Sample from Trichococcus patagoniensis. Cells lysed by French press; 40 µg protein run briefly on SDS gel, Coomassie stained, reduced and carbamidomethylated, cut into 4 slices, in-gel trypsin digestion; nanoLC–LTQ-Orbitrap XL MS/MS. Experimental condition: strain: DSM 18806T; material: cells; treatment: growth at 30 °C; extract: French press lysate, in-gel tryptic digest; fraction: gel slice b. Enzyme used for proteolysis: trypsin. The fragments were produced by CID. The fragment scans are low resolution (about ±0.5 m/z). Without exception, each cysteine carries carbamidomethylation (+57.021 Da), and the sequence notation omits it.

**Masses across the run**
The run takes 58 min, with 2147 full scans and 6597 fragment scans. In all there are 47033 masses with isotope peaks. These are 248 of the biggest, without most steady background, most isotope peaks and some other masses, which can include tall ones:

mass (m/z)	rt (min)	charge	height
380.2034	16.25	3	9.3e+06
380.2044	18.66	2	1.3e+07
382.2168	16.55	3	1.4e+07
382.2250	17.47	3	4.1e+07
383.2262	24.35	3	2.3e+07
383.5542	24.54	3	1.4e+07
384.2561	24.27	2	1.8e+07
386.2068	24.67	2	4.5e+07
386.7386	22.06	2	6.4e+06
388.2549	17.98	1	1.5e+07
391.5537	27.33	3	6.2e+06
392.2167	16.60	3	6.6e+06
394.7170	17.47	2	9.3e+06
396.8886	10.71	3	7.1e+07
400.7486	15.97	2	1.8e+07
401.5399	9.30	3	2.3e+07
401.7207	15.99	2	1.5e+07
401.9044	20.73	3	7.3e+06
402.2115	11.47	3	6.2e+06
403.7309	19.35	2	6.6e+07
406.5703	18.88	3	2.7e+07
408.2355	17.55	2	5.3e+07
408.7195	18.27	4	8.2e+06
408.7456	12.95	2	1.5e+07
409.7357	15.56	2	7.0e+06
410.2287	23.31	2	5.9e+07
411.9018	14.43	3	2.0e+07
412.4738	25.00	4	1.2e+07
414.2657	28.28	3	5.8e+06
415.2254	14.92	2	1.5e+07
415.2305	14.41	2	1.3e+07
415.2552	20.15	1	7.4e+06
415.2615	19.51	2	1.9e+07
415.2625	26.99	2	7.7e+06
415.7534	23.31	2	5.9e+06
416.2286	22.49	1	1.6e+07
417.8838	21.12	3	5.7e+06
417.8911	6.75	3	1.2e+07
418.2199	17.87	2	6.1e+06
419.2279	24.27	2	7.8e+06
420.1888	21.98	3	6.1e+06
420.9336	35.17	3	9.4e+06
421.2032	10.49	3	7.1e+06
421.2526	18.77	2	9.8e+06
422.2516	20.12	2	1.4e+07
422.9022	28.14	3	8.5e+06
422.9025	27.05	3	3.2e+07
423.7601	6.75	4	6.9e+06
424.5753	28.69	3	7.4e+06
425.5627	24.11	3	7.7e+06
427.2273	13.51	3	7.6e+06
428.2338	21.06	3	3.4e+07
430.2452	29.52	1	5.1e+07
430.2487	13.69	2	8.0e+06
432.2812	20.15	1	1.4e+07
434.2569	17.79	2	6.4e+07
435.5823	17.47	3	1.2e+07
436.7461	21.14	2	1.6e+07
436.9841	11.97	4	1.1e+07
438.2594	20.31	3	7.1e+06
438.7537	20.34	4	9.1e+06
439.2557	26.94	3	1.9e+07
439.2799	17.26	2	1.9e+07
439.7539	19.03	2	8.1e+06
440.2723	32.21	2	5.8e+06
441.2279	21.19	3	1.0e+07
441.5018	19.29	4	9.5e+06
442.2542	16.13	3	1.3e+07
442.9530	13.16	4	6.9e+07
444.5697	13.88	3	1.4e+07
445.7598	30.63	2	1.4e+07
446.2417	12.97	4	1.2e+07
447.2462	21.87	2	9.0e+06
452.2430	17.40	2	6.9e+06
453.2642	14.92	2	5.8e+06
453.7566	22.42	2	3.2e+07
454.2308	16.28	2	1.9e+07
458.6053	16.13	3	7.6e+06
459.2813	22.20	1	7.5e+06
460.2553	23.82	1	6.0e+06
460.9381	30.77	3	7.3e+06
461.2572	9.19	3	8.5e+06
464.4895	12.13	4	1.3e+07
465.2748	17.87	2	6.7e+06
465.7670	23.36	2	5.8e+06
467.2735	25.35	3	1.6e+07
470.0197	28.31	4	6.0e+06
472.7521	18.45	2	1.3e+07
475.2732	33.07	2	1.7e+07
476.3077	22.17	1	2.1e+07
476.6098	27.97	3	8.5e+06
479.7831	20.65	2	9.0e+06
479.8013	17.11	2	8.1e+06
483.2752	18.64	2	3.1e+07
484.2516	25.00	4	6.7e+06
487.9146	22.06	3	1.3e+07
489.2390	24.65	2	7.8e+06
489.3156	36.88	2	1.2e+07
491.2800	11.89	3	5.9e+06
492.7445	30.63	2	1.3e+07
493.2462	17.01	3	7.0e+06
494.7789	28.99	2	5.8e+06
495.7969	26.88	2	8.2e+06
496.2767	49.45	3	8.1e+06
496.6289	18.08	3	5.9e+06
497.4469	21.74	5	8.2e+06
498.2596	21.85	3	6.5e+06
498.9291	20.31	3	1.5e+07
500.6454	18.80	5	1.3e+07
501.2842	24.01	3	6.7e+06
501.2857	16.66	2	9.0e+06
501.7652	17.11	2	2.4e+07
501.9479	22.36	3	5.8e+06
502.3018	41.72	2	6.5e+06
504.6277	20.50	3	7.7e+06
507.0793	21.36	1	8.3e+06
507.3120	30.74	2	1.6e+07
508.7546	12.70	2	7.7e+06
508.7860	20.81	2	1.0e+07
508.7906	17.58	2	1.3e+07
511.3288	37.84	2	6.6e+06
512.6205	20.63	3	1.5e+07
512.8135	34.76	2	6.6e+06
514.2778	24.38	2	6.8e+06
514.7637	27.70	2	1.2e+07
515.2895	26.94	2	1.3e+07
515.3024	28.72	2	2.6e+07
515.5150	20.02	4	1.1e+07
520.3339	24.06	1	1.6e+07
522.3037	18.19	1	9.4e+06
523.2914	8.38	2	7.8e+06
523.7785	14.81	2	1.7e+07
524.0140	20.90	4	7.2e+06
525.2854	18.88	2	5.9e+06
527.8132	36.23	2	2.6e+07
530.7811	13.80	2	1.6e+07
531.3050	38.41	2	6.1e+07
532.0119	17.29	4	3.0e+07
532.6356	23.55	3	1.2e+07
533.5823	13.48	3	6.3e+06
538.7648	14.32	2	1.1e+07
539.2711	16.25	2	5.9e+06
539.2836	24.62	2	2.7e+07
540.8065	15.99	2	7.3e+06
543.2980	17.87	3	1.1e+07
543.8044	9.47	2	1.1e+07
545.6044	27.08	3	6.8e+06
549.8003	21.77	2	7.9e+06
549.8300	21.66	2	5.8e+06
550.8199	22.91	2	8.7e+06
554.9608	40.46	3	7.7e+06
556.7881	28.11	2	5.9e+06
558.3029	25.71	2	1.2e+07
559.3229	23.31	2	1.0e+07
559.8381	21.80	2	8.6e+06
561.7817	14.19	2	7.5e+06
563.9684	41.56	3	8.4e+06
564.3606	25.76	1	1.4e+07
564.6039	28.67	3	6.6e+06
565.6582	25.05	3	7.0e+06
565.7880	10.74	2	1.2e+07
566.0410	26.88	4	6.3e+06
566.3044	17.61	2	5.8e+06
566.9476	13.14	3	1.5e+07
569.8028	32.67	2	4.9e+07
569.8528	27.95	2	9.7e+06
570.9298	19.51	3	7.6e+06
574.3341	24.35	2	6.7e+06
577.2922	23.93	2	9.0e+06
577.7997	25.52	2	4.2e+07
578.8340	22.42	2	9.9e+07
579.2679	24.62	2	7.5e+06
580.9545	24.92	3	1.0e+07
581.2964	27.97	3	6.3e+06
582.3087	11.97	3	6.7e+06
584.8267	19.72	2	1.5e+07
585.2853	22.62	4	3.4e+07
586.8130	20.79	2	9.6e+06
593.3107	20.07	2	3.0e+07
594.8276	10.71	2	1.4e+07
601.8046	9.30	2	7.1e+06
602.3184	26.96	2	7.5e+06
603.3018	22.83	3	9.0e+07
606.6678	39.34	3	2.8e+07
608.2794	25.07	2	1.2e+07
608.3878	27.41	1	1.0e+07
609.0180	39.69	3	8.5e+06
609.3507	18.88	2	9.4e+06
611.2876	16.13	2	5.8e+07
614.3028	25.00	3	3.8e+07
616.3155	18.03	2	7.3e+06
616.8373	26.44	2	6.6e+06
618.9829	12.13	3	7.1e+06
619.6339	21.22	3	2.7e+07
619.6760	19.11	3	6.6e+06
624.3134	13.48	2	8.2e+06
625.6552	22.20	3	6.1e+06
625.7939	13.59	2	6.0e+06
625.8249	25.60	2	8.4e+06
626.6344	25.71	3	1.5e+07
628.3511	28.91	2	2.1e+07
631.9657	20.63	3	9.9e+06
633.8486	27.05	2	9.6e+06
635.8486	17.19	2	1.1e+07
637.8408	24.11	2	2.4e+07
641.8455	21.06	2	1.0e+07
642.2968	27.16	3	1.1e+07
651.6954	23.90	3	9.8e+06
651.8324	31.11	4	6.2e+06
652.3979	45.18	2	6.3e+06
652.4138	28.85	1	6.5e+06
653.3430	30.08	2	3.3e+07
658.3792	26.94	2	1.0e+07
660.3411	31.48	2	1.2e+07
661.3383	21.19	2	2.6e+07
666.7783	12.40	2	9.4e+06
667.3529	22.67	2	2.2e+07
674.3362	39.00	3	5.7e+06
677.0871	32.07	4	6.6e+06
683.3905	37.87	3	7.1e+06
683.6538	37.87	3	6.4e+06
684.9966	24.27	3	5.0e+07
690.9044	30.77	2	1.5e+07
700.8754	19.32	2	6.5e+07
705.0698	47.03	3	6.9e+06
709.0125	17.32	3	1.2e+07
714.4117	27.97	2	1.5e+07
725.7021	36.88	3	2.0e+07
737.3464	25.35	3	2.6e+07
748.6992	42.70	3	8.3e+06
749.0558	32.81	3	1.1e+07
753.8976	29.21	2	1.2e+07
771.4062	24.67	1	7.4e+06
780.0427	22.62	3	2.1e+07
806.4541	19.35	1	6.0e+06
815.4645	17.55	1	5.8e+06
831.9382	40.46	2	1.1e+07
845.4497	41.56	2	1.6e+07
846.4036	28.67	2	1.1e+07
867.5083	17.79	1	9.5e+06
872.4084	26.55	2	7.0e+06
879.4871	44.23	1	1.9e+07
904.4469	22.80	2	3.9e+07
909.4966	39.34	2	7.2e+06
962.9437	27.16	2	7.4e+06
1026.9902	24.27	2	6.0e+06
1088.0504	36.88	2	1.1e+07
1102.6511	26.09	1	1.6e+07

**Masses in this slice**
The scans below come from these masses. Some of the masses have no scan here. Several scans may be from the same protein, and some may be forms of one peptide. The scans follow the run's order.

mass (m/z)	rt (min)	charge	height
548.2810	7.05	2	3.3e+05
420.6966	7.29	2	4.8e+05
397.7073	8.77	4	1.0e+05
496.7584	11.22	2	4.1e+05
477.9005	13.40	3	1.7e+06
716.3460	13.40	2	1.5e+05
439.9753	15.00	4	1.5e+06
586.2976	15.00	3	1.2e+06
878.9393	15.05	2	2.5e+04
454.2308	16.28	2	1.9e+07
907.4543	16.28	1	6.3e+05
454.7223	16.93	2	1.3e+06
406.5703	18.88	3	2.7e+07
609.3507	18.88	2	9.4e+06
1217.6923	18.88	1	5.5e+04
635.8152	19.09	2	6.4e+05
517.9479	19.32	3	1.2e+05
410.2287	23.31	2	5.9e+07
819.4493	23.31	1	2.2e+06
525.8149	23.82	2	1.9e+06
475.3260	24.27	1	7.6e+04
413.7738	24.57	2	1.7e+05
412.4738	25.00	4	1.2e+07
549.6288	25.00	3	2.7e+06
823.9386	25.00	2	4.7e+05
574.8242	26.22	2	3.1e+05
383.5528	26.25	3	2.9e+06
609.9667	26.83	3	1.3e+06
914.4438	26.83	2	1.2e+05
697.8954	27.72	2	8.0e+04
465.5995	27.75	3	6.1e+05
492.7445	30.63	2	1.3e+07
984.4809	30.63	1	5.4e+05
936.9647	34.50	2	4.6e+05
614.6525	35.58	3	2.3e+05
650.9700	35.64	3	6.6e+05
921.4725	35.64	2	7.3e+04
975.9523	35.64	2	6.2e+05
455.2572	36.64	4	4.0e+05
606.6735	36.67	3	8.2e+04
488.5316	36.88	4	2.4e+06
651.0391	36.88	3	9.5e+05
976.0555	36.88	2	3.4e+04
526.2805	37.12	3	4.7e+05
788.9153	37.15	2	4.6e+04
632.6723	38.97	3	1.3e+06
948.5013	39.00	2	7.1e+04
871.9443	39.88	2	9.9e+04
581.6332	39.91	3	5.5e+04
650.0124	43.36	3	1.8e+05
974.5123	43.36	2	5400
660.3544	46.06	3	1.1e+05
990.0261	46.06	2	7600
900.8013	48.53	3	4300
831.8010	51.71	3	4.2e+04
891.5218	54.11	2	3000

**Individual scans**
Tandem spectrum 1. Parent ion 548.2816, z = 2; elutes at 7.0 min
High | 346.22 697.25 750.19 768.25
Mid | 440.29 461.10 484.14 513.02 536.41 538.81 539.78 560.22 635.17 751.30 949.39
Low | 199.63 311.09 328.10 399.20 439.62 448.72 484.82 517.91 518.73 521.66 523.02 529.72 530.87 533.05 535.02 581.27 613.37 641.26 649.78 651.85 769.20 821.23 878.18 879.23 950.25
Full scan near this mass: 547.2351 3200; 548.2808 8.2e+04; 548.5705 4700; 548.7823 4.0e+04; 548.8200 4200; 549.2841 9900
Peptide call: AGAQAHVDAGAK
Confidence in the match: firm, 99%
Not ruled out: -
Source protein: Glyceraldehyde-3-phosphate dehydrogenase (C8U37_105161, A0A2T5IN64)
Matched peaks: 311.09 is b4-NH3+ | 346.22 is y4+ | 399.20 is b5+ | 439.62 is b10++ or y9-H2O++ | 448.72 is y9++ | 461.10 is y5+ | 484.14 is y10++ | 513.02 is y11++ | 536.41 is b6+ | 560.22 is y6+ | 635.17 is b7+ | 697.25 is y7+ | 750.19 is b8+ | 751.30 is b8+ 13C | 768.25 is y8+ | 769.20 is y8+ 13C | 821.23 is b9+ | 949.39 is b11+ | 950.25 is b11+ 13C

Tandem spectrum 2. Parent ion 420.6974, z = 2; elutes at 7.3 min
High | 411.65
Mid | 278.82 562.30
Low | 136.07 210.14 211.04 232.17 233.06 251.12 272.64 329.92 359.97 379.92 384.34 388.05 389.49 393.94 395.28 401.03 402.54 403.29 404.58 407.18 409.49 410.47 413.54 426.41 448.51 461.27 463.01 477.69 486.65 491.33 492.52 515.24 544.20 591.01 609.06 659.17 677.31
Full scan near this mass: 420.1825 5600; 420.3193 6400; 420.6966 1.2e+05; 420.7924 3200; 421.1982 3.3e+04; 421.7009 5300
Peptide call: YDTTQGR
Confidence in the match: firm, 99%
Not ruled out: -
Source protein: Glyceraldehyde-3-phosphate dehydrogenase (C8U37_105161, A0A2T5IN64)
Matched peaks: 232.17 is y2+ | 251.12 is a2+ | 278.82 is b2+ | 359.97 is y3+ | 379.92 is b3+ | 411.65 is precursor-H2O++ | 461.27 is y4+ | 544.20 is y5-H2O+ | 562.30 is y5+ | 609.06 is b5+ | 659.17 is y6-H2O+ | 677.31 is y6+

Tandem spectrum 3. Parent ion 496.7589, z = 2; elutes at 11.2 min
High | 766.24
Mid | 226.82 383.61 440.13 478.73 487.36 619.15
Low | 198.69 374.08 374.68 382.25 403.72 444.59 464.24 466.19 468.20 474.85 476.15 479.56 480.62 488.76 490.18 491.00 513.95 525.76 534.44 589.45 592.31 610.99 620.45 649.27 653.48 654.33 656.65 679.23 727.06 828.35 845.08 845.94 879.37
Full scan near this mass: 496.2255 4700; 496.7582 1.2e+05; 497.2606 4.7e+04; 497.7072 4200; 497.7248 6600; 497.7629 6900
Peptide call: LLM[Oxidation]ESGAQK
Confidence in the match: firm, 99%
Not ruled out: -
Source protein: Transcription termination/antitermination protein NusA (nusA, A0A2T5IK92)
Matched peaks: 226.82 is b2+ | 374.08 is b3+ | 383.61 is y7++ | 440.13 is y8++ | 487.36 is precursor-H2O++ | 490.18 is y5+ | 619.15 is y6+ | 766.24 is y7+ | 828.35 is b8-H2O+ | 879.37 is y8+

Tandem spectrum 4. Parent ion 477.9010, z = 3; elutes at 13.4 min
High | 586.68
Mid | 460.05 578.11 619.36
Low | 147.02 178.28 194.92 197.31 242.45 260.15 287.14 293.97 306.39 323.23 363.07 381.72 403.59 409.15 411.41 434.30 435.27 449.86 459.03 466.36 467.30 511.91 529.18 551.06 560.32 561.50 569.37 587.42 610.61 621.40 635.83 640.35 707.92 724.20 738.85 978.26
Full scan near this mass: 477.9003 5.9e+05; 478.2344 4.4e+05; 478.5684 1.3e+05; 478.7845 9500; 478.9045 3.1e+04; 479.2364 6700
Peptide call: GHVDGNKYADDIK
Confidence in the match: firm, 99%
Not ruled out: -
Source protein: Pyruvate dehydrogenase E1 component subunit alpha (C8U37_101217, A0A2T5IRE5)
Matched peaks: 147.02 is y1+ | 194.92 is b2+ | 260.15 is y2+ | 293.97 is b3+ | 363.07 is y6++ | 409.15 is b4+ | 466.36 is b5+ | 467.30 is b5+ 13C | 511.91 is y9++ | 529.18 is b10++ | 578.11 is b11-H2O++ or b11-NH3++ | 586.68 is b11++ | 619.36 is y11++ | 724.20 is y6+

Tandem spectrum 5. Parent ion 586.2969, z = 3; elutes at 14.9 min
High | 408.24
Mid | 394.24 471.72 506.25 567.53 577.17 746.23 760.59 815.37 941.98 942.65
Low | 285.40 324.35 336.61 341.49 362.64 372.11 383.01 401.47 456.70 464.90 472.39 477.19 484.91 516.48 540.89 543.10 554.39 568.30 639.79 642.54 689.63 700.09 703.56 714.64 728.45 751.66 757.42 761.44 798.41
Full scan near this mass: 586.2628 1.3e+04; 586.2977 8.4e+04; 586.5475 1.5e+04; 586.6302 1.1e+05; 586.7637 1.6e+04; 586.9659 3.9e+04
Peptide call: SRDKNVDPVGTCVGPR
Confidence in the match: good, 90%
Not ruled out: -
Source protein: Transcription termination/antitermination protein NusA (nusA, A0A2T5IK92)
Matched peaks: 408.24 is b7++ | 456.70 is b8++ | 471.72 is y9++ | 506.25 is b9++ | 700.09 is y13++ | 714.64 is b13++ | 746.23 is y7+ | 757.42 is y14++ | 798.41 is b7-NH3+ | 815.37 is b7+ | 942.65 is y9+

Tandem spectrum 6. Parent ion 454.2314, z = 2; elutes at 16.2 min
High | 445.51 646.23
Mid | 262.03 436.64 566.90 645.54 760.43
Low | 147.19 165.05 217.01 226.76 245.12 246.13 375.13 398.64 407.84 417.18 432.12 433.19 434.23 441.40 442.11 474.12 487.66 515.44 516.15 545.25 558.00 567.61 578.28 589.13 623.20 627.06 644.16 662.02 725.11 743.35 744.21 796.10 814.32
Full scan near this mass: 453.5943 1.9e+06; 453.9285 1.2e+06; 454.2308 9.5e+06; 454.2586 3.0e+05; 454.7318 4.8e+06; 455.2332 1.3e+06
Peptide call: FNGDVEVK
Confidence in the match: firm, 99%
Not ruled out: -
Source protein: Glyceraldehyde-3-phosphate dehydrogenase (C8U37_105161, A0A2T5IN64)
Matched peaks: 245.12 is b2-NH3+ | 246.13 is y2+ | 262.03 is b2+ | 375.13 is y3+ | 417.18 is b4-NH3+ | 445.51 is precursor-H2O++ | 474.12 is y4+ | 516.15 is b5-NH3+ | 644.16 is b6-H2O+ | 646.23 is y6+ | 743.35 is b7-H2O+ or y7-NH3+ | 760.43 is y7+

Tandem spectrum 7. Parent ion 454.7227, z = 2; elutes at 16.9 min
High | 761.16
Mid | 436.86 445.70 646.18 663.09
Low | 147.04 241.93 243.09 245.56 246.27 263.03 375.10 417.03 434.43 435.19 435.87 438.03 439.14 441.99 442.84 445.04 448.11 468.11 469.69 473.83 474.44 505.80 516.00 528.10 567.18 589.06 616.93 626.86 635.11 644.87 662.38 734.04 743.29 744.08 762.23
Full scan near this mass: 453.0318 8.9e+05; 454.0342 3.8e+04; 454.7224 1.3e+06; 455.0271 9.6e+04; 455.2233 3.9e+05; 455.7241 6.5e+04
Relative to scan 6, the neutral mass is about 0.98 Da heavier. The peaks in common include that scan's y2+, y3+, y4+ and y6+.
Peptide call: FN[Deamidated]GDVEVK
Confidence in the match: firm, 99%
Not ruled out: -
Source protein: Glyceraldehyde-3-phosphate dehydrogenase (C8U37_105161, A0A2T5IN64)
Matched peaks: 147.04 is y1+ | 246.27 is y2+ | 263.03 is b2+ | 375.10 is y3+ | 417.03 is b4-H2O+ | 435.19 is b4+ | 445.70 is precursor-H2O++ | 474.44 is y4+ | 516.00 is b5-H2O+ | 646.18 is y6+ | 663.09 is b6+ | 743.29 is y7-H2O+ | 761.16 is y7+

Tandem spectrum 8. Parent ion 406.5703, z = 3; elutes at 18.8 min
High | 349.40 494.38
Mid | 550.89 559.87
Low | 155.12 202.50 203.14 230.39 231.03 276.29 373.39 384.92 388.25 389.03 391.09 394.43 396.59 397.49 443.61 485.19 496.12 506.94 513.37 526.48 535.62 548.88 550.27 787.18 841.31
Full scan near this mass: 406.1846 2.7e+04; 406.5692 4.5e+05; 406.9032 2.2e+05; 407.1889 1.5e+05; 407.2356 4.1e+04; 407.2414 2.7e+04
Peptide call: VMTVGDKQLVK
Confidence in the match: good, 90%
Not ruled out: -
Source protein: Glyceraldehyde-3-phosphate dehydrogenase (C8U37_105161, A0A2T5IN64)
Matched peaks: 203.14 is a2+ | 231.03 is b2+ | 394.43 is y7++ | 443.61 is y8++ | 485.19 is y9-H2O++ | 494.38 is y9++ | 550.89 is y10-H2O++ | 559.87 is y10++

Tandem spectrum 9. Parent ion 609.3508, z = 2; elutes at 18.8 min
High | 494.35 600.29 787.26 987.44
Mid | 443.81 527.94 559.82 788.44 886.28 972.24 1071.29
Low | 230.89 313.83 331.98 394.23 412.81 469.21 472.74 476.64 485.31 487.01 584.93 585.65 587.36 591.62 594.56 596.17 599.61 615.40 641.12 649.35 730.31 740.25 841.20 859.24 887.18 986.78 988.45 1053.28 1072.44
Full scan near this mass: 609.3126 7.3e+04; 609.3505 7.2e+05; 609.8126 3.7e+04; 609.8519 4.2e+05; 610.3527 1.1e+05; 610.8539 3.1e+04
Same neutral mass as scan 8, in a different charge state and at about the same time. Shared peaks include that scan's b2+, y7++, y8++, y9++ and y10++.
Peptide call: VMTVGDKQLVK
Confidence in the match: firm, 99%
Not ruled out: -
Source protein: Glyceraldehyde-3-phosphate dehydrogenase (C8U37_105161, A0A2T5IN64)
Matched peaks: 230.89 is b2+ | 313.83 is b3-H2O+ | 331.98 is b3+ | 394.23 is y7++ | 443.81 is y8++ | 469.21 is y4-H2O+ | 485.31 is y9-H2O++ | 487.01 is y4+ | 494.35 is y9++ | 559.82 is y10++ | 584.93 is b6-H2O+ | 600.29 is precursor-H2O++ | 615.40 is y5+ | 730.31 is y6+ | 787.26 is y7+ | 788.44 is y7+ 13C | 841.20 is b8-H2O+ | 859.24 is b8+ | 886.28 is y8+ | 887.18 is y8+ 13C | 972.24 is b9+ | 987.44 is y9+ | 988.45 is y9+ 13C | 1053.28 is b10-H2O+ | 1071.29 is b10+ | 1072.44 is b10+ 13C

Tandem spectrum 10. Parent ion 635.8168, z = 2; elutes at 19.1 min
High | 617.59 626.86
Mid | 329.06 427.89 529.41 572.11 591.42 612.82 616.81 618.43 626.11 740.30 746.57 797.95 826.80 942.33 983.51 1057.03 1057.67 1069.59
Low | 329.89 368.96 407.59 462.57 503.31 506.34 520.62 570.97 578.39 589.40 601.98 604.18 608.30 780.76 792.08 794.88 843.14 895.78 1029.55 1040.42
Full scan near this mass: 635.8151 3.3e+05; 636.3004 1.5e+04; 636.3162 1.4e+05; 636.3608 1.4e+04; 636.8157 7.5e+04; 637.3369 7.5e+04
Peptide call: NVDPVGTCVGPR
Confidence in the match: firm, 99%
Not ruled out: -
Source protein: Transcription termination/antitermination protein NusA (nusA, A0A2T5IK92)
Matched peaks: 329.06 is b3+ or y3+ | 529.41 is y10++ | 626.86 is precursor-H2O++ | 843.14 is b8+ | 942.33 is y9+ | 1040.42 is y10-NH3+

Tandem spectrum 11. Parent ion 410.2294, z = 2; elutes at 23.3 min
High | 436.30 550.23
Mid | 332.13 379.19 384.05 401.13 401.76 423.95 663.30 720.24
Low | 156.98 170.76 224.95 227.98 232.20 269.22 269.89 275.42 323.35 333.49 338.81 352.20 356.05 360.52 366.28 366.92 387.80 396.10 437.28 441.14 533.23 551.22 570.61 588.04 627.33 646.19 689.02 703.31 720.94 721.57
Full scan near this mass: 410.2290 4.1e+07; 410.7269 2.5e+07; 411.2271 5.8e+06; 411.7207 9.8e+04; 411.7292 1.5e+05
Peptide call: VGINGFGR
Confidence in the match: firm, 99%
Not ruled out: -
Source protein: Glyceraldehyde-3-phosphate dehydrogenase (C8U37_105161, A0A2T5IN64)
Matched peaks: 232.20 is y2+ | 269.89 is b3+ | 332.13 is y6++ | 366.28 is b4-H2O+ | 379.19 is y3+ | 384.05 is b4+ | 401.13 is precursor-H2O++ | 436.30 is y4+ | 437.28 is y4+ 13C | 533.23 is y5-NH3+ | 550.23 is y5+ | 551.22 is y5+ 13C | 646.19 is y6-NH3+ | 663.30 is y6+ | 703.31 is y7-NH3+ | 720.24 is y7+

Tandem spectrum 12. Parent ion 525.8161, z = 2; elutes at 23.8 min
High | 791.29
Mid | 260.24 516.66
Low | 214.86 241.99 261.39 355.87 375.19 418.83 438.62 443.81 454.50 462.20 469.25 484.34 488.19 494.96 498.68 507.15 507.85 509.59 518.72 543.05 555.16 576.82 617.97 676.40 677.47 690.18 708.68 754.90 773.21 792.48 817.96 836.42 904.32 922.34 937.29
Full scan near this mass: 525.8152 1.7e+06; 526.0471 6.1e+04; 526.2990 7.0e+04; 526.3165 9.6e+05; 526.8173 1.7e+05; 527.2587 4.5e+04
Peptide call: LTGYKIDIK
Confidence in the match: firm, 99%
Not ruled out: -
Source protein: Transcription termination/antitermination protein NusA (nusA, A0A2T5IK92)
Matched peaks: 241.99 is y2-H2O+ | 260.24 is y2+ | 469.25 is y8++ | 516.66 is precursor-H2O++ | 773.21 is b7-H2O+ | 791.29 is b7+ | 792.48 is b7+ 13C | 836.42 is y7+ | 904.32 is b8+

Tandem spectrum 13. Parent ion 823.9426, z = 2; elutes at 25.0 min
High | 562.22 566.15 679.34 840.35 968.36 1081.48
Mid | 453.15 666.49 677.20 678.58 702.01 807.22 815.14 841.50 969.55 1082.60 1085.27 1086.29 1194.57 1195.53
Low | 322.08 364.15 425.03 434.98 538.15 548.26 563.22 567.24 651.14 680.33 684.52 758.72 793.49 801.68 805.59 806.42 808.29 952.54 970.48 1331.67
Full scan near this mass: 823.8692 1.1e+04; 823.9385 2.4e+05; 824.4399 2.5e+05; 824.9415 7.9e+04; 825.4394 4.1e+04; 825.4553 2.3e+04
Peptide call: MLAHLLKYDTTQGR
Confidence in the match: firm, 99%
Not ruled out: -
Source protein: Glyceraldehyde-3-phosphate dehydrogenase (C8U37_105161, A0A2T5IN64)
Matched peaks: 425.03 is a4+ | 453.15 is b4+ | 538.15 is a5+ | 548.26 is b5-H2O+ | 562.22 is y5+ | 563.22 is y5+ 13C | 566.15 is b5+ | 567.24 is b5+ 13C | 666.49 is y11++ | 677.20 is y6+ | 679.34 is b6+ | 680.33 is b6+ 13C | 702.01 is y12++ | 758.72 is y13++ | 815.14 is precursor-H2O++ | 840.35 is y7+ | 841.50 is y7+ 13C | 952.54 is b8-H2O+ | 968.36 is y8+ | 969.55 is y8+ 13C | 970.48 is b8+ | 1081.48 is y9+ | 1082.60 is y9+ 13C | 1194.57 is y10+ | 1195.53 is y10+ 13C | 1331.67 is y11+

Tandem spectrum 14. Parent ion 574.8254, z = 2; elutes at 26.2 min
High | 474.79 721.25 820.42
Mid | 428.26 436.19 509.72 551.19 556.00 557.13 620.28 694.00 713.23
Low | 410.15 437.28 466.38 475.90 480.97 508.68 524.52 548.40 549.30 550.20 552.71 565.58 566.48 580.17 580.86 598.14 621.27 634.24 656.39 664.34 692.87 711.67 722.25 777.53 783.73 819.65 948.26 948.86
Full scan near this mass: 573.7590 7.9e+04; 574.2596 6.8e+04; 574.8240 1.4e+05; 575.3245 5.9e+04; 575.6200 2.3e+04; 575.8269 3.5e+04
Peptide call: TVKVGIN[Deamidated]GFGR
Confidence in the match: firm, 98%
Not ruled out: -
Source protein: Glyceraldehyde-3-phosphate dehydrogenase (C8U37_105161, A0A2T5IN64)
Matched peaks: 410.15 is b4-H2O+ | 428.26 is b4+ | 436.19 is y4+ | 437.28 is y4+ 13C | 474.79 is y9++ | 551.19 is y5+ | 565.58 is precursor-H2O++ | 664.34 is y6+ | 713.23 is b7+ | 721.25 is y7+ | 722.25 is y7+ 13C | 820.42 is y8+

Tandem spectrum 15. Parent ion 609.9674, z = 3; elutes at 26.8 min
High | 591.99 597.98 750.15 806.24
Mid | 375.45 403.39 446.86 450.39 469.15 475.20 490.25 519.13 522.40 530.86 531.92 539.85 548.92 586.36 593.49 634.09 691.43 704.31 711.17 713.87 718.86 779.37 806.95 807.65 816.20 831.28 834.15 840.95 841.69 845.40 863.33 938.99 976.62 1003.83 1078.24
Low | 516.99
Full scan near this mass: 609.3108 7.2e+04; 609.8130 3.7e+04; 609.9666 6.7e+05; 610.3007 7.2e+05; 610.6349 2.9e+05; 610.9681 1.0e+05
Peptide call: SETEYNKLLMESGAQK
Confidence in the match: firm, 99%
Not ruled out: -
Source protein: Transcription termination/antitermination protein NusA (nusA, A0A2T5IK92)
Matched peaks: 446.86 is b4+ | 490.25 is y5+ | 530.86 is b9-H2O++ | 539.85 is b9++ | 691.43 is y12++ | 704.31 is b12-H2O++ | 750.15 is y7+ | 806.24 is y14++ | 834.15 is b7-H2O+ | 841.69 is b15++ | 863.33 is y8+ | 1078.24 is b9+

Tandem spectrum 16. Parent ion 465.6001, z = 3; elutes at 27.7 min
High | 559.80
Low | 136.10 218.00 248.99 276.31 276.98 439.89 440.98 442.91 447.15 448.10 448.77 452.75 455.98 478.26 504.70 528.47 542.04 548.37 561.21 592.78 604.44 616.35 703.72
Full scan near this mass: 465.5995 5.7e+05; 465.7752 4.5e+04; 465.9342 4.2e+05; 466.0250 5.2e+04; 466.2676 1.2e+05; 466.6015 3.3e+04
Peptide call: YLYAPALVSNKR
Confidence in the match: good, 90%
Not ruled out: -
Source protein: DNA-binding transcriptional regulator LsrR (DeoR family) (C8U37_11149, A0A2T5IJE7)
Matched peaks: 248.99 is a2+ | 276.98 is b2+ | 442.91 is y8++ | 478.26 is y9++ | 559.80 is y10++ | 616.35 is y11++

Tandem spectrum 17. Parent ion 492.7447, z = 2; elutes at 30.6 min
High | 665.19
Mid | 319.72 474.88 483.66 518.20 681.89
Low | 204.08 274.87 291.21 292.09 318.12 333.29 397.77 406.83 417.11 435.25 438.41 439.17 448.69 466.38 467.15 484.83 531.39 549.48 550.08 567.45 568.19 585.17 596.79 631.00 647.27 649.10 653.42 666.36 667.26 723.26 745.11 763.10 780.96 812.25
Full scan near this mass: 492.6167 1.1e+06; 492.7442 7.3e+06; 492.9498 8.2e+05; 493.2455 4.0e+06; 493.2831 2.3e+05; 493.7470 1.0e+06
Peptide call: DGFFTVNGK
Confidence in the match: firm, 99%
Not ruled out: -
Source protein: Glyceraldehyde-3-phosphate dehydrogenase (C8U37_105161, A0A2T5IN64)
Matched peaks: 204.08 is y2+ | 318.12 is y3+ | 319.72 is b3+ | 406.83 is y7++ | 417.11 is y4+ | 439.17 is a4+ | 467.15 is b4+ | 483.66 is precursor-H2O++ | 518.20 is y5+ | 550.08 is b5-H2O+ | 568.19 is b5+ | 647.27 is y6-H2O+ | 649.10 is b6-H2O+ | 665.19 is y6+ | 666.36 is y6+ 13C | 667.26 is b6+ | 763.10 is b7-H2O+ | 812.25 is y7+

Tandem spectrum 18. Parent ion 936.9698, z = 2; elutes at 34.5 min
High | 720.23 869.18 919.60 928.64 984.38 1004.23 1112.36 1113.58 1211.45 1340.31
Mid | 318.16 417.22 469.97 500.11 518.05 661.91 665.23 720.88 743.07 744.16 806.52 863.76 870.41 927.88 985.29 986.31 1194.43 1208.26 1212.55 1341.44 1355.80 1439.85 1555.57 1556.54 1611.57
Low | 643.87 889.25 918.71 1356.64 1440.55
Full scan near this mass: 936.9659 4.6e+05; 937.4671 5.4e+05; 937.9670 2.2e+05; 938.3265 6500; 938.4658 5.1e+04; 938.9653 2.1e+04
Compared with scan 17, the neutral mass is about 888.45 Da heavier. Shared peaks include scan 17's y3+, y4+, y5+ and y6+. Moved by the same mass: scan 17's b3+ to 1208.26 (b11+ here), b6+ to 1555.57 (b14+ here).
Peptide call: FNGDVEVKDGFFTVNGK
Confidence in the match: firm, 99%
Not ruled out: -
Source protein: Glyceraldehyde-3-phosphate dehydrogenase (C8U37_105161, A0A2T5IN64)
Matched peaks: 318.16 is y3+ | 417.22 is y4+ | 500.11 is y5-H2O+ | 518.05 is y5+ | 643.87 is b6-H2O+ | 661.91 is b6+ or y12-H2O++ | 665.23 is y6+ | 720.23 is y13++ | 743.07 is b7-H2O+ | 744.16 is b7-NH3+ | 806.52 is y15++ | 863.76 is b16++ or y16++ | 869.18 is y8+ | 889.25 is b8+ | 927.88 is precursor-H2O++ | 928.64 is precursor-NH3++ | 984.38 is y9+ | 985.29 is y9+ 13C | 1004.23 is b9+ | 1112.36 is y10+ | 1194.43 is y11-NH3+ | 1208.26 is b11+ | 1211.45 is y11+ | 1212.55 is y11+ 13C | 1340.31 is y12+ | 1341.44 is y12+ 13C | 1439.85 is y13+ | 1555.57 is b14+ | 1556.54 is b14+ 13C | 1611.57 is y15+

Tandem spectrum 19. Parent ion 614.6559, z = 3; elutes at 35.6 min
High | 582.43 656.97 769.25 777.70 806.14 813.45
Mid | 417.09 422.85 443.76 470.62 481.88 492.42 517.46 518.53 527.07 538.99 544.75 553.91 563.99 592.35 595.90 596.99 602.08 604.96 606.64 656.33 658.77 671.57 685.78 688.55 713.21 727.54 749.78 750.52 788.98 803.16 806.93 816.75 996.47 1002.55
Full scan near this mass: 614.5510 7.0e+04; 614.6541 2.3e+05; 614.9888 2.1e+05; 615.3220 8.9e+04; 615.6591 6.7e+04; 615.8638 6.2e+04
Peptide call: DTAELEGWQAKDPLIR
Confidence in the match: good, 90%
Not ruled out: -
Source protein: Pyruvate dehydrogenase E1 component subunit alpha (C8U37_101217, A0A2T5IRE5)
Matched peaks: 417.09 is b4+ | 563.99 is y9++ | 592.35 is y10++ | 656.97 is y11++ | 713.21 is y12++ | 777.70 is b14++ or y13++ | 813.45 is y14++

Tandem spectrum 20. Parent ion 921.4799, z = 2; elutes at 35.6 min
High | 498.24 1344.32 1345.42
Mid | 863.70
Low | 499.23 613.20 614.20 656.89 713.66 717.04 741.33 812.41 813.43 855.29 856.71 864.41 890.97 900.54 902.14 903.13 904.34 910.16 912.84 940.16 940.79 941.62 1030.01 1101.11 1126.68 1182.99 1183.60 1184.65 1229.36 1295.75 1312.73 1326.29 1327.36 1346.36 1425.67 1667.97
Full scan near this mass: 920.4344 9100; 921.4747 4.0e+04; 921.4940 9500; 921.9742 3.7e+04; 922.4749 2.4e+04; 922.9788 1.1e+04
Peptide call: DTAELEGWQAKDPLIR
Confidence in the match: firm, 99%
Not ruled out: -
Source protein: Pyruvate dehydrogenase E1 component subunit alpha (C8U37_101217, A0A2T5IRE5)
Matched peaks: 498.24 is y4+ | 499.23 is y4+ 13C | 613.20 is y5+ | 656.89 is y11++ | 741.33 is y6+ | 812.41 is y7+ | 813.43 is y14++ | 863.70 is y15++ | 902.14 is b8+ | 1126.68 is y9+ | 1183.60 is y10+ | 1184.65 is y10+ 13C | 1229.36 is b11+ | 1312.73 is y11+ | 1344.32 is b12+ | 1345.42 is b12+ 13C | 1425.67 is y12+

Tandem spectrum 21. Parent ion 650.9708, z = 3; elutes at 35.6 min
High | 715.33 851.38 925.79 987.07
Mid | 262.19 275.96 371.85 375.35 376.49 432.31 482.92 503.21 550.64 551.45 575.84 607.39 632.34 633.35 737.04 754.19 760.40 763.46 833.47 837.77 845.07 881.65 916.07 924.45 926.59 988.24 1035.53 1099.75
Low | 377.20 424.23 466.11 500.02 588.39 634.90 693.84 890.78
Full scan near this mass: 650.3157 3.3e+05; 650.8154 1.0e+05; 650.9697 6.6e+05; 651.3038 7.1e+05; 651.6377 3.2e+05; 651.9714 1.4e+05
Peptide call: VAADEEDADAINSFAGLDK
Confidence in the match: firm, 99%
Not ruled out: -
Source protein: Transcription termination/antitermination protein NusA (nusA, A0A2T5IK92)
Matched peaks: 262.19 is y2+ | 375.35 is y3+ | 432.31 is y4+ | 482.92 is y9++ | 503.21 is y5+ | 550.64 is b11++ | 575.84 is y11++ | 632.34 is y6-H2O+ | 760.40 is b15++ | 833.47 is y8-H2O+ | 845.07 is b17++ | 851.38 is y8+ | 890.78 is y17++ | 1035.53 is y10+

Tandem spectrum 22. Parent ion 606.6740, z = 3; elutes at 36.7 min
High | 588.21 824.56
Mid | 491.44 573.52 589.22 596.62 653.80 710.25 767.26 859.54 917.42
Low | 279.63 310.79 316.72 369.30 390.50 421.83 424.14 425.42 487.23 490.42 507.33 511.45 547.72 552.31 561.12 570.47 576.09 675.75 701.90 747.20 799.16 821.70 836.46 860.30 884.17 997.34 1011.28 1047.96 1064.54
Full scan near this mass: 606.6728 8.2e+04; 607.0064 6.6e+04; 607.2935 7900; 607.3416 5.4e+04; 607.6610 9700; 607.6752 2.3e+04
Peptide call: VADLLDKEIFEERLK
Confidence in the match: firm, 99%
Not ruled out: -
Source protein: Adenylosuccinate synthetase (purA, A0A2T5IIK4)
Matched peaks: 369.30 is b7-H2O++ | 573.52 is y14+++ | 596.62 is y9++ | 653.80 is y10++ | 701.90 is b12++ | 710.25 is y11++ | 767.26 is y12++ | 824.56 is y13++ | 836.46 is b14++ | 859.54 is y14++ | 884.17 is b8+ | 997.34 is b9+

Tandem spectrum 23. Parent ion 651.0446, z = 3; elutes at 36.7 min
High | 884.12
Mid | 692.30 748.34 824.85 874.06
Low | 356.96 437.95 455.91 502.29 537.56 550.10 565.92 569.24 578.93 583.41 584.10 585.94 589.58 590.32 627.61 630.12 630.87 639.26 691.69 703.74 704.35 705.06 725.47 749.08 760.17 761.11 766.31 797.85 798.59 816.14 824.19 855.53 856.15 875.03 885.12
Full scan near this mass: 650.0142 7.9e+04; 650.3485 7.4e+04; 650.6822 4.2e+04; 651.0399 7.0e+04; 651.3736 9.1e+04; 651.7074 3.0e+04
Peptide call: AIGDVLPELKGKLDGAAQR
Confidence in the match: good, 90%
Not ruled out: -
Source protein: Glyceraldehyde-3-phosphate dehydrogenase (C8U37_105161, A0A2T5IN64)
Matched peaks: 502.29 is y5+ | 569.24 is b6+ | 578.93 is y11++ | 627.61 is y18+++ | 692.30 is y13++ | 725.47 is b14++ | 748.34 is y14++ | 797.85 is y15++ | 824.85 is b17++ | 855.53 is y16++ | 884.12 is y17++

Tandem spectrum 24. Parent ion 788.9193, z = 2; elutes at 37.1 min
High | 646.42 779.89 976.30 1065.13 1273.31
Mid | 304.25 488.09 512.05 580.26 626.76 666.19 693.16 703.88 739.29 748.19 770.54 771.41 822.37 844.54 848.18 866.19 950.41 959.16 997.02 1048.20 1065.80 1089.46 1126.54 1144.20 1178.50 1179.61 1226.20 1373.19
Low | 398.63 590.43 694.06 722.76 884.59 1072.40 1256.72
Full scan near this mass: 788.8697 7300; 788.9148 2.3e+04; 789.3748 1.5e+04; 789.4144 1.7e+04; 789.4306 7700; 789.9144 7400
Relative to scan 22, the neutral mass is about 241.18 Da lighter. Recurring here: that scan's b8+. Shifted by that mass, divided by the ion's charge: that scan's y12++ to 646.42 (y10++ here), y13++ to 703.88 (y11++ here), y14++ to 739.29 (y12++ here).
Peptide call: VADLLDKEIFEER
Confidence in the match: firm, 99%
Not ruled out: -
Source protein: Adenylosuccinate synthetase (purA, A0A2T5IIK4)
Matched peaks: 304.25 is y2+ | 512.05 is b5+ | 580.26 is y4+ | 646.42 is y10++ | 693.16 is y5+ | 703.88 is y11++ | 739.29 is y12++ | 779.89 is precursor-H2O++ | 822.37 is y6+ | 884.59 is b8+ | 950.41 is y7+ | 1065.13 is y8+ | 1126.54 is b10-H2O+ | 1178.50 is y9+ | 1179.61 is y9+ 13C

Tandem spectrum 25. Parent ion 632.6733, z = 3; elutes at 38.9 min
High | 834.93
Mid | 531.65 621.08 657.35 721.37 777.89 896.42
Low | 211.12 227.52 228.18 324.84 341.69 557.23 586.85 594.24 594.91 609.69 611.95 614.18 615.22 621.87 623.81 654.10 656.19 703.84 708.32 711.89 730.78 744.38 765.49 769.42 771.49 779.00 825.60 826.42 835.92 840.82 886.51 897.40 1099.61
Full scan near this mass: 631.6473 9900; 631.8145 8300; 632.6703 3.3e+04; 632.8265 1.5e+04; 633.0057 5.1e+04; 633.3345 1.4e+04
Peptide call: NLNIQTIVAATESGHTAR
Confidence in the match: good, 90%
Not ruled out: -
Source protein: Pyruvate kinase (C8U37_10753, A0A2T5ILI6)
Matched peaks: 211.12 is b2-NH3+ | 594.91 is y17+++ | 657.35 is y13++ | 721.37 is y14++ | 777.89 is y15++ | 834.93 is y16++ | 896.42 is b8+ | 897.40 is b8+ 13C | 1099.61 is y11+

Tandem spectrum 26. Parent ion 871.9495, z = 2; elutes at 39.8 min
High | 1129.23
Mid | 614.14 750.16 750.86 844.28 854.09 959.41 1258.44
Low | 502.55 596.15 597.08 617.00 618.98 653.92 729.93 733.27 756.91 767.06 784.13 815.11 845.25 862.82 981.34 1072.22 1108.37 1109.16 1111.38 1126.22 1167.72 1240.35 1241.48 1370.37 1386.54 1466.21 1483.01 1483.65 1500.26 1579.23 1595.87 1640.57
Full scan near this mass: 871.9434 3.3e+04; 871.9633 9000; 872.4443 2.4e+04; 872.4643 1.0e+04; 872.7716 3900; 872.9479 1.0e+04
Peptide call: IENQEGLDNIDEILK
Confidence in the match: firm, 99%
Not ruled out: -
Source protein: Pyruvate kinase (C8U37_10753, A0A2T5ILI6)
Matched peaks: 596.15 is b5-H2O+ | 597.08 is b5-NH3+ | 614.14 is b5+ | 617.00 is y5+ | 653.92 is b6-NH3+ | 750.86 is y13++ | 767.06 is b7-NH3+ | 784.13 is b7+ | 815.11 is y14++ | 844.28 is y7+ | 845.25 is y7+ 13C | 862.82 is precursor-H2O++ | 959.41 is y8+ | 1072.22 is y9+ | 1108.37 is b10-H2O+ | 1109.16 is b10-NH3+ | 1111.38 is y10-H2O+ | 1126.22 is b10+ | 1129.23 is y10+ | 1240.35 is y11-H2O+ | 1258.44 is y11+ | 1370.37 is b12+ | 1386.54 is y12+

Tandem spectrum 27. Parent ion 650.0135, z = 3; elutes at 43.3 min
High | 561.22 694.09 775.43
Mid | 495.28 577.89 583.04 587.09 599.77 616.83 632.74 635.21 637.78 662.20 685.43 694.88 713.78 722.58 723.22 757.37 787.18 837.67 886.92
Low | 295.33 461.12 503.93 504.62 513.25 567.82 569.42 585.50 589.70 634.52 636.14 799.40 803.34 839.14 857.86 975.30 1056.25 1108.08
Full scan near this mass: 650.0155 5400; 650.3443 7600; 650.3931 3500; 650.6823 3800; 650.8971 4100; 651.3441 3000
Peptide call: TNNMKDGIVSLITGETVR
Confidence in the match: firm, 99%
Not ruled out: -
Source protein: Pyruvate kinase (C8U37_10753, A0A2T5ILI6)
Matched peaks: 295.33 is b5++ | 461.12 is b4+ | 561.22 is y5+ | 585.50 is y11-H2O++ | 587.09 is b11++ | 662.20 is y6+ | 685.43 is b13-H2O++ | 694.09 is b13++ | 713.78 is b14-H2O++ | 723.22 is b14++ | 757.37 is y7-H2O+ | 775.43 is y7+ | 787.18 is b15++ | 975.30 is y9+

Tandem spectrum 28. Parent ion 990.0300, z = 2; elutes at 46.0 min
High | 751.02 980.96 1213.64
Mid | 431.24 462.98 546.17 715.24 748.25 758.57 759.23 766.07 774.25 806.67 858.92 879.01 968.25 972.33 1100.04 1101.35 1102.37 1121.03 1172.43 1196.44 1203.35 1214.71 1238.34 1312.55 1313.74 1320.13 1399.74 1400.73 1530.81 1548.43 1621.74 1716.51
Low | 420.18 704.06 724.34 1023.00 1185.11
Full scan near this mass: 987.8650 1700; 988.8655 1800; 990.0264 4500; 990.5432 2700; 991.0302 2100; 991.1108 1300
Peptide call: YVTDTSVILNDVLDAGKR
Confidence in the match: firm, 99%
Not ruled out: -
Source protein: Adenylosuccinate synthetase (purA, A0A2T5IIK4)
Matched peaks: 431.24 is y4+ | 546.17 is y5+ | 748.25 is b7-H2O+ | 751.02 is y14++ | 758.57 is y7+ | 766.07 is b7+ | 858.92 is y16++ | 980.96 is precursor-H2O++ | 1196.44 is y11-NH3+ | 1203.35 is b11-H2O+ | 1213.64 is y11+ | 1214.71 is y11+ 13C | 1312.55 is y12+ | 1313.74 is y12+ 13C | 1399.74 is y13+ | 1400.73 is y13+ 13C | 1530.81 is b14-H2O+ | 1548.43 is b14+

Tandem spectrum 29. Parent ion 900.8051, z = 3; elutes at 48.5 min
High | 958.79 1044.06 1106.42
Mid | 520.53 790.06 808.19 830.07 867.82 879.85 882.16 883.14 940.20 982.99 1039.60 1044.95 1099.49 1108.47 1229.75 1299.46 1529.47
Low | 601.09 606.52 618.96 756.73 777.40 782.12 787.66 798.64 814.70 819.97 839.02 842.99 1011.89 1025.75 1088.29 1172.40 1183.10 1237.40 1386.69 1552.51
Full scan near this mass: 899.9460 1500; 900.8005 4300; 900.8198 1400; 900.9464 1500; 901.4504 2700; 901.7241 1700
Peptide call: IENQEGLDNIDEILKVSQGLM[Oxidation]VAR
Confidence in the match: good, 90%
Not ruled out: -
Source protein: Pyruvate kinase (C8U37_10753, A0A2T5ILI6)
Matched peaks: 782.12 is y21+++ | 790.06 is b14-H2O++ | 958.79 is y17++ | 1039.60 is b19-H2O++ | 1044.06 is y19++ | 1108.47 is b10-H2O+ or y20++ | 1229.75 is y22++

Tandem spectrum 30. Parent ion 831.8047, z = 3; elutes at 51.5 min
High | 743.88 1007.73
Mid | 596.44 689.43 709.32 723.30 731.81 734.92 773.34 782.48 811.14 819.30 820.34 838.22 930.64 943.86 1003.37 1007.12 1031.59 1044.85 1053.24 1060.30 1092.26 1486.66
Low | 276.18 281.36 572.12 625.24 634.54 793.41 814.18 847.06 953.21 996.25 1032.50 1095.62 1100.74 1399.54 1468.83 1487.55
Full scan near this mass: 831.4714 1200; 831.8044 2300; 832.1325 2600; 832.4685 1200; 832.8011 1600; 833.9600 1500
Peptide call: LDGAAQRVPVPTGSLTELVTVLEK
Confidence in the match: good, 90%
Not ruled out: -
Source protein: Glyceraldehyde-3-phosphate dehydrogenase (C8U37_105161, A0A2T5IN64)
Matched peaks: 276.18 is y2+ | 689.43 is y19+++ | 723.30 is b15-NH3++ or b15-H2O++ | 731.81 is b15++ | 734.92 is y14-H2O++ | 743.88 is y14++ | 773.34 is b16-H2O++ | 782.48 is b16++ | 793.41 is y15++ or b8-H2O+ | 811.14 is b8+ | 847.06 is b17++ | 930.64 is y8+ | 943.86 is b19-H2O++ | 953.21 is b19++ | 1003.37 is b20++ | 1007.73 is b10+ | 1031.59 is y9+ | 1032.50 is y9+ 13C | 1053.24 is b21++ | 1095.62 is y21-H2O++ | 1100.74 is b22-H2O++ | 1486.66 is y14+ | 1487.55 is y14+ 13C

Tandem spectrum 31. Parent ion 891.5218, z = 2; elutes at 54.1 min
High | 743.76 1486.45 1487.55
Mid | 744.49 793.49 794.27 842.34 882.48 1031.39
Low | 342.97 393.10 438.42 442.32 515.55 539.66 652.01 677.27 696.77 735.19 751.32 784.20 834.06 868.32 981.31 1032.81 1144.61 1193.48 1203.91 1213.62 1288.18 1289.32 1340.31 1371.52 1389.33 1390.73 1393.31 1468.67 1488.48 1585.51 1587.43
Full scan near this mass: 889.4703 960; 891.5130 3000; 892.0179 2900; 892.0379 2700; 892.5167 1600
Compared with scan 30, this peptide measures about 711.36 Da lighter. Shared peaks include scan 30's y9+, y14+ and y14++.
Peptide call: VPVPTGSLTELVTVLEK
Confidence in the match: firm, 99%
Not ruled out: -
Source protein: Glyceraldehyde-3-phosphate dehydrogenase (C8U37_105161, A0A2T5IN64)
Matched peaks: 393.10 is b4+ | 743.76 is y14++ | 751.32 is b8+ | 793.49 is y15++ | 834.06 is b9-H2O+ | 842.34 is y16++ | 882.48 is precursor-H2O++ | 981.31 is b10+ | 1031.39 is y9+ | 1144.61 is y10+ | 1193.48 is b12+ | 1371.52 is y13-H2O+ | 1389.33 is y13+ | 1393.31 is b14+ | 1468.67 is y14-H2O+ | 1486.45 is y14+ | 1487.55 is y14+ 13C | 1585.51 is y15+

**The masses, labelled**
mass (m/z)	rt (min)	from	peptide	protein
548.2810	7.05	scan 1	AGAQAHVDAGAK	Glyceraldehyde-3-phosphate dehydrogenase (A0A2T5IN64)
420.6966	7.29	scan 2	YDTTQGR	Glyceraldehyde-3-phosphate dehydrogenase (A0A2T5IN64)
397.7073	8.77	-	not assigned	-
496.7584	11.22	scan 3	LLM[Oxidation]ESGAQK	nusA
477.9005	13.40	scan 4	GHVDGNKYADDIK	Pyruvate dehydrogenase E1 component subunit alpha (A0A2T5IRE5)
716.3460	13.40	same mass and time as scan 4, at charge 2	GHVDGNKYADDIK	Pyruvate dehydrogenase E1 component subunit alpha (A0A2T5IRE5)
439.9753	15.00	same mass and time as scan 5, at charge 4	SRDKNVDPVGTCVGPR	nusA
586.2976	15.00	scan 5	SRDKNVDPVGTCVGPR	nusA
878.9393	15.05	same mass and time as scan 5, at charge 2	SRDKNVDPVGTCVGPR	nusA
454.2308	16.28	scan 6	FNGDVEVK	Glyceraldehyde-3-phosphate dehydrogenase (A0A2T5IN64)
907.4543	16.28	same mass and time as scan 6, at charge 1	FNGDVEVK	Glyceraldehyde-3-phosphate dehydrogenase (A0A2T5IN64)
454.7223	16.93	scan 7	FN[Deamidated]GDVEVK	Glyceraldehyde-3-phosphate dehydrogenase (A0A2T5IN64)
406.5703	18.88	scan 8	VMTVGDKQLVK	Glyceraldehyde-3-phosphate dehydrogenase (A0A2T5IN64)
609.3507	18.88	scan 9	VMTVGDKQLVK	Glyceraldehyde-3-phosphate dehydrogenase (A0A2T5IN64)
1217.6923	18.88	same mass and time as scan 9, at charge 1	VMTVGDKQLVK	Glyceraldehyde-3-phosphate dehydrogenase (A0A2T5IN64)
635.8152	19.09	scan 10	NVDPVGTCVGPR	nusA
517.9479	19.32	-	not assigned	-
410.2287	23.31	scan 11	VGINGFGR	Glyceraldehyde-3-phosphate dehydrogenase (A0A2T5IN64)
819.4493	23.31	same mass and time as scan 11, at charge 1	VGINGFGR	Glyceraldehyde-3-phosphate dehydrogenase (A0A2T5IN64)
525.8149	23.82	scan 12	LTGYKIDIK	nusA
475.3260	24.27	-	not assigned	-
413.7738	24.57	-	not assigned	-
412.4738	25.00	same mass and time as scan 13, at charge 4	MLAHLLKYDTTQGR	Glyceraldehyde-3-phosphate dehydrogenase (A0A2T5IN64)
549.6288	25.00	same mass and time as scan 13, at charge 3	MLAHLLKYDTTQGR	Glyceraldehyde-3-phosphate dehydrogenase (A0A2T5IN64)
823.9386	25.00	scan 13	MLAHLLKYDTTQGR	Glyceraldehyde-3-phosphate dehydrogenase (A0A2T5IN64)
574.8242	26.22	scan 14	TVKVGIN[Deamidated]GFGR	Glyceraldehyde-3-phosphate dehydrogenase (A0A2T5IN64)
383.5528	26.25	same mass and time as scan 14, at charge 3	TVKVGIN[Deamidated]GFGR	Glyceraldehyde-3-phosphate dehydrogenase (A0A2T5IN64)
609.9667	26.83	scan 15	SETEYNKLLMESGAQK	nusA
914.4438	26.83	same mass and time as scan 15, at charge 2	SETEYNKLLMESGAQK	nusA
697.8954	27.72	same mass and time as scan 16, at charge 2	YLYAPALVSNKR	DNA-binding transcriptional regulator LsrR (DeoR family) (A0A2T5IJE7)
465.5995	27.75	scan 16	YLYAPALVSNKR	DNA-binding transcriptional regulator LsrR (DeoR family) (A0A2T5IJE7)
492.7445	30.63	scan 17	DGFFTVNGK	Glyceraldehyde-3-phosphate dehydrogenase (A0A2T5IN64)
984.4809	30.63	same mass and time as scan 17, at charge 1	DGFFTVNGK	Glyceraldehyde-3-phosphate dehydrogenase (A0A2T5IN64)
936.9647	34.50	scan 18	FNGDVEVKDGFFTVNGK	Glyceraldehyde-3-phosphate dehydrogenase (A0A2T5IN64)
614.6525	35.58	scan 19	DTAELEGWQAKDPLIR	Pyruvate dehydrogenase E1 component subunit alpha (A0A2T5IRE5)
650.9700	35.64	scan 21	VAADEEDADAINSFAGLDK	nusA
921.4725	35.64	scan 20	DTAELEGWQAKDPLIR	Pyruvate dehydrogenase E1 component subunit alpha (A0A2T5IRE5)
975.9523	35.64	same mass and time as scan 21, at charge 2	VAADEEDADAINSFAGLDK	nusA
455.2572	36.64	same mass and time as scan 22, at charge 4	VADLLDKEIFEERLK	purA
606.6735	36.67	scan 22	VADLLDKEIFEERLK	purA
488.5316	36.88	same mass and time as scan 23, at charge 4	AIGDVLPELKGKLDGAAQR	Glyceraldehyde-3-phosphate dehydrogenase (A0A2T5IN64)
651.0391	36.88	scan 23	AIGDVLPELKGKLDGAAQR	Glyceraldehyde-3-phosphate dehydrogenase (A0A2T5IN64)
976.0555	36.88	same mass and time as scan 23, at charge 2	AIGDVLPELKGKLDGAAQR	Glyceraldehyde-3-phosphate dehydrogenase (A0A2T5IN64)
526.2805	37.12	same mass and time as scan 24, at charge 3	VADLLDKEIFEER	purA
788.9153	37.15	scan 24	VADLLDKEIFEER	purA
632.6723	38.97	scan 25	NLNIQTIVAATESGHTAR	Pyruvate kinase (A0A2T5ILI6)
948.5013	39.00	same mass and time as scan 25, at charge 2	NLNIQTIVAATESGHTAR	Pyruvate kinase (A0A2T5ILI6)
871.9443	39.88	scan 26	IENQEGLDNIDEILK	Pyruvate kinase (A0A2T5ILI6)
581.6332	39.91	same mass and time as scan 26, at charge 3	IENQEGLDNIDEILK	Pyruvate kinase (A0A2T5ILI6)
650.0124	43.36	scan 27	TNNMKDGIVSLITGETVR	Pyruvate kinase (A0A2T5ILI6)
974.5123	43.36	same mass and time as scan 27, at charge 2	TNNMKDGIVSLITGETVR	Pyruvate kinase (A0A2T5ILI6)
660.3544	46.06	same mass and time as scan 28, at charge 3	YVTDTSVILNDVLDAGKR	purA
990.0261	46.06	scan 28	YVTDTSVILNDVLDAGKR	purA
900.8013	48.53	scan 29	IENQEGLDNIDEILKVSQGLM[Oxidation]VAR	Pyruvate kinase (A0A2T5ILI6)
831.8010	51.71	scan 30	LDGAAQRVPVPTGSLTELVTVLEK	Glyceraldehyde-3-phosphate dehydrogenase (A0A2T5IN64)
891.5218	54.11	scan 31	VPVPTGSLTELVTVLEK	Glyceraldehyde-3-phosphate dehydrogenase (A0A2T5IN64)

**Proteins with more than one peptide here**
- Scans 1, 2, 6, 7, 8, 9, 11, 13, 14, 17, 18, 23, 30 and 31: 12 peptides of Glyceraldehyde-3-phosphate dehydrogenase (C8U37_105161, A0A2T5IN64). These scans cover residues 2-12, 40-70, 104-115, 216-251 and 298-308 of its 333 residues.
- Scans 3, 5, 10, 12, 15 and 21: 6 peptides of Transcription termination/antitermination protein NusA (nusA, A0A2T5IK92). These scans cover residues 239-254 and 330-373 of its 433 residues.
- Scans 4, 19 and 20: 2 peptides of Pyruvate dehydrogenase E1 component subunit alpha (C8U37_101217, A0A2T5IRE5). These scans cover residues 125-137 and 284-299 of its 369 residues.
- Scans 22, 24 and 28: 3 peptides of Adenylosuccinate synthetase (purA, A0A2T5IIK4). These scans cover residues 147-161 and 199-216 of its 287 residues.
- Scans 25, 26, 27 and 29: 4 peptides of Pyruvate kinase (C8U37_10753, A0A2T5ILI6). These scans cover residues 74-91, 221-244 and 369-386 of its 585 residues.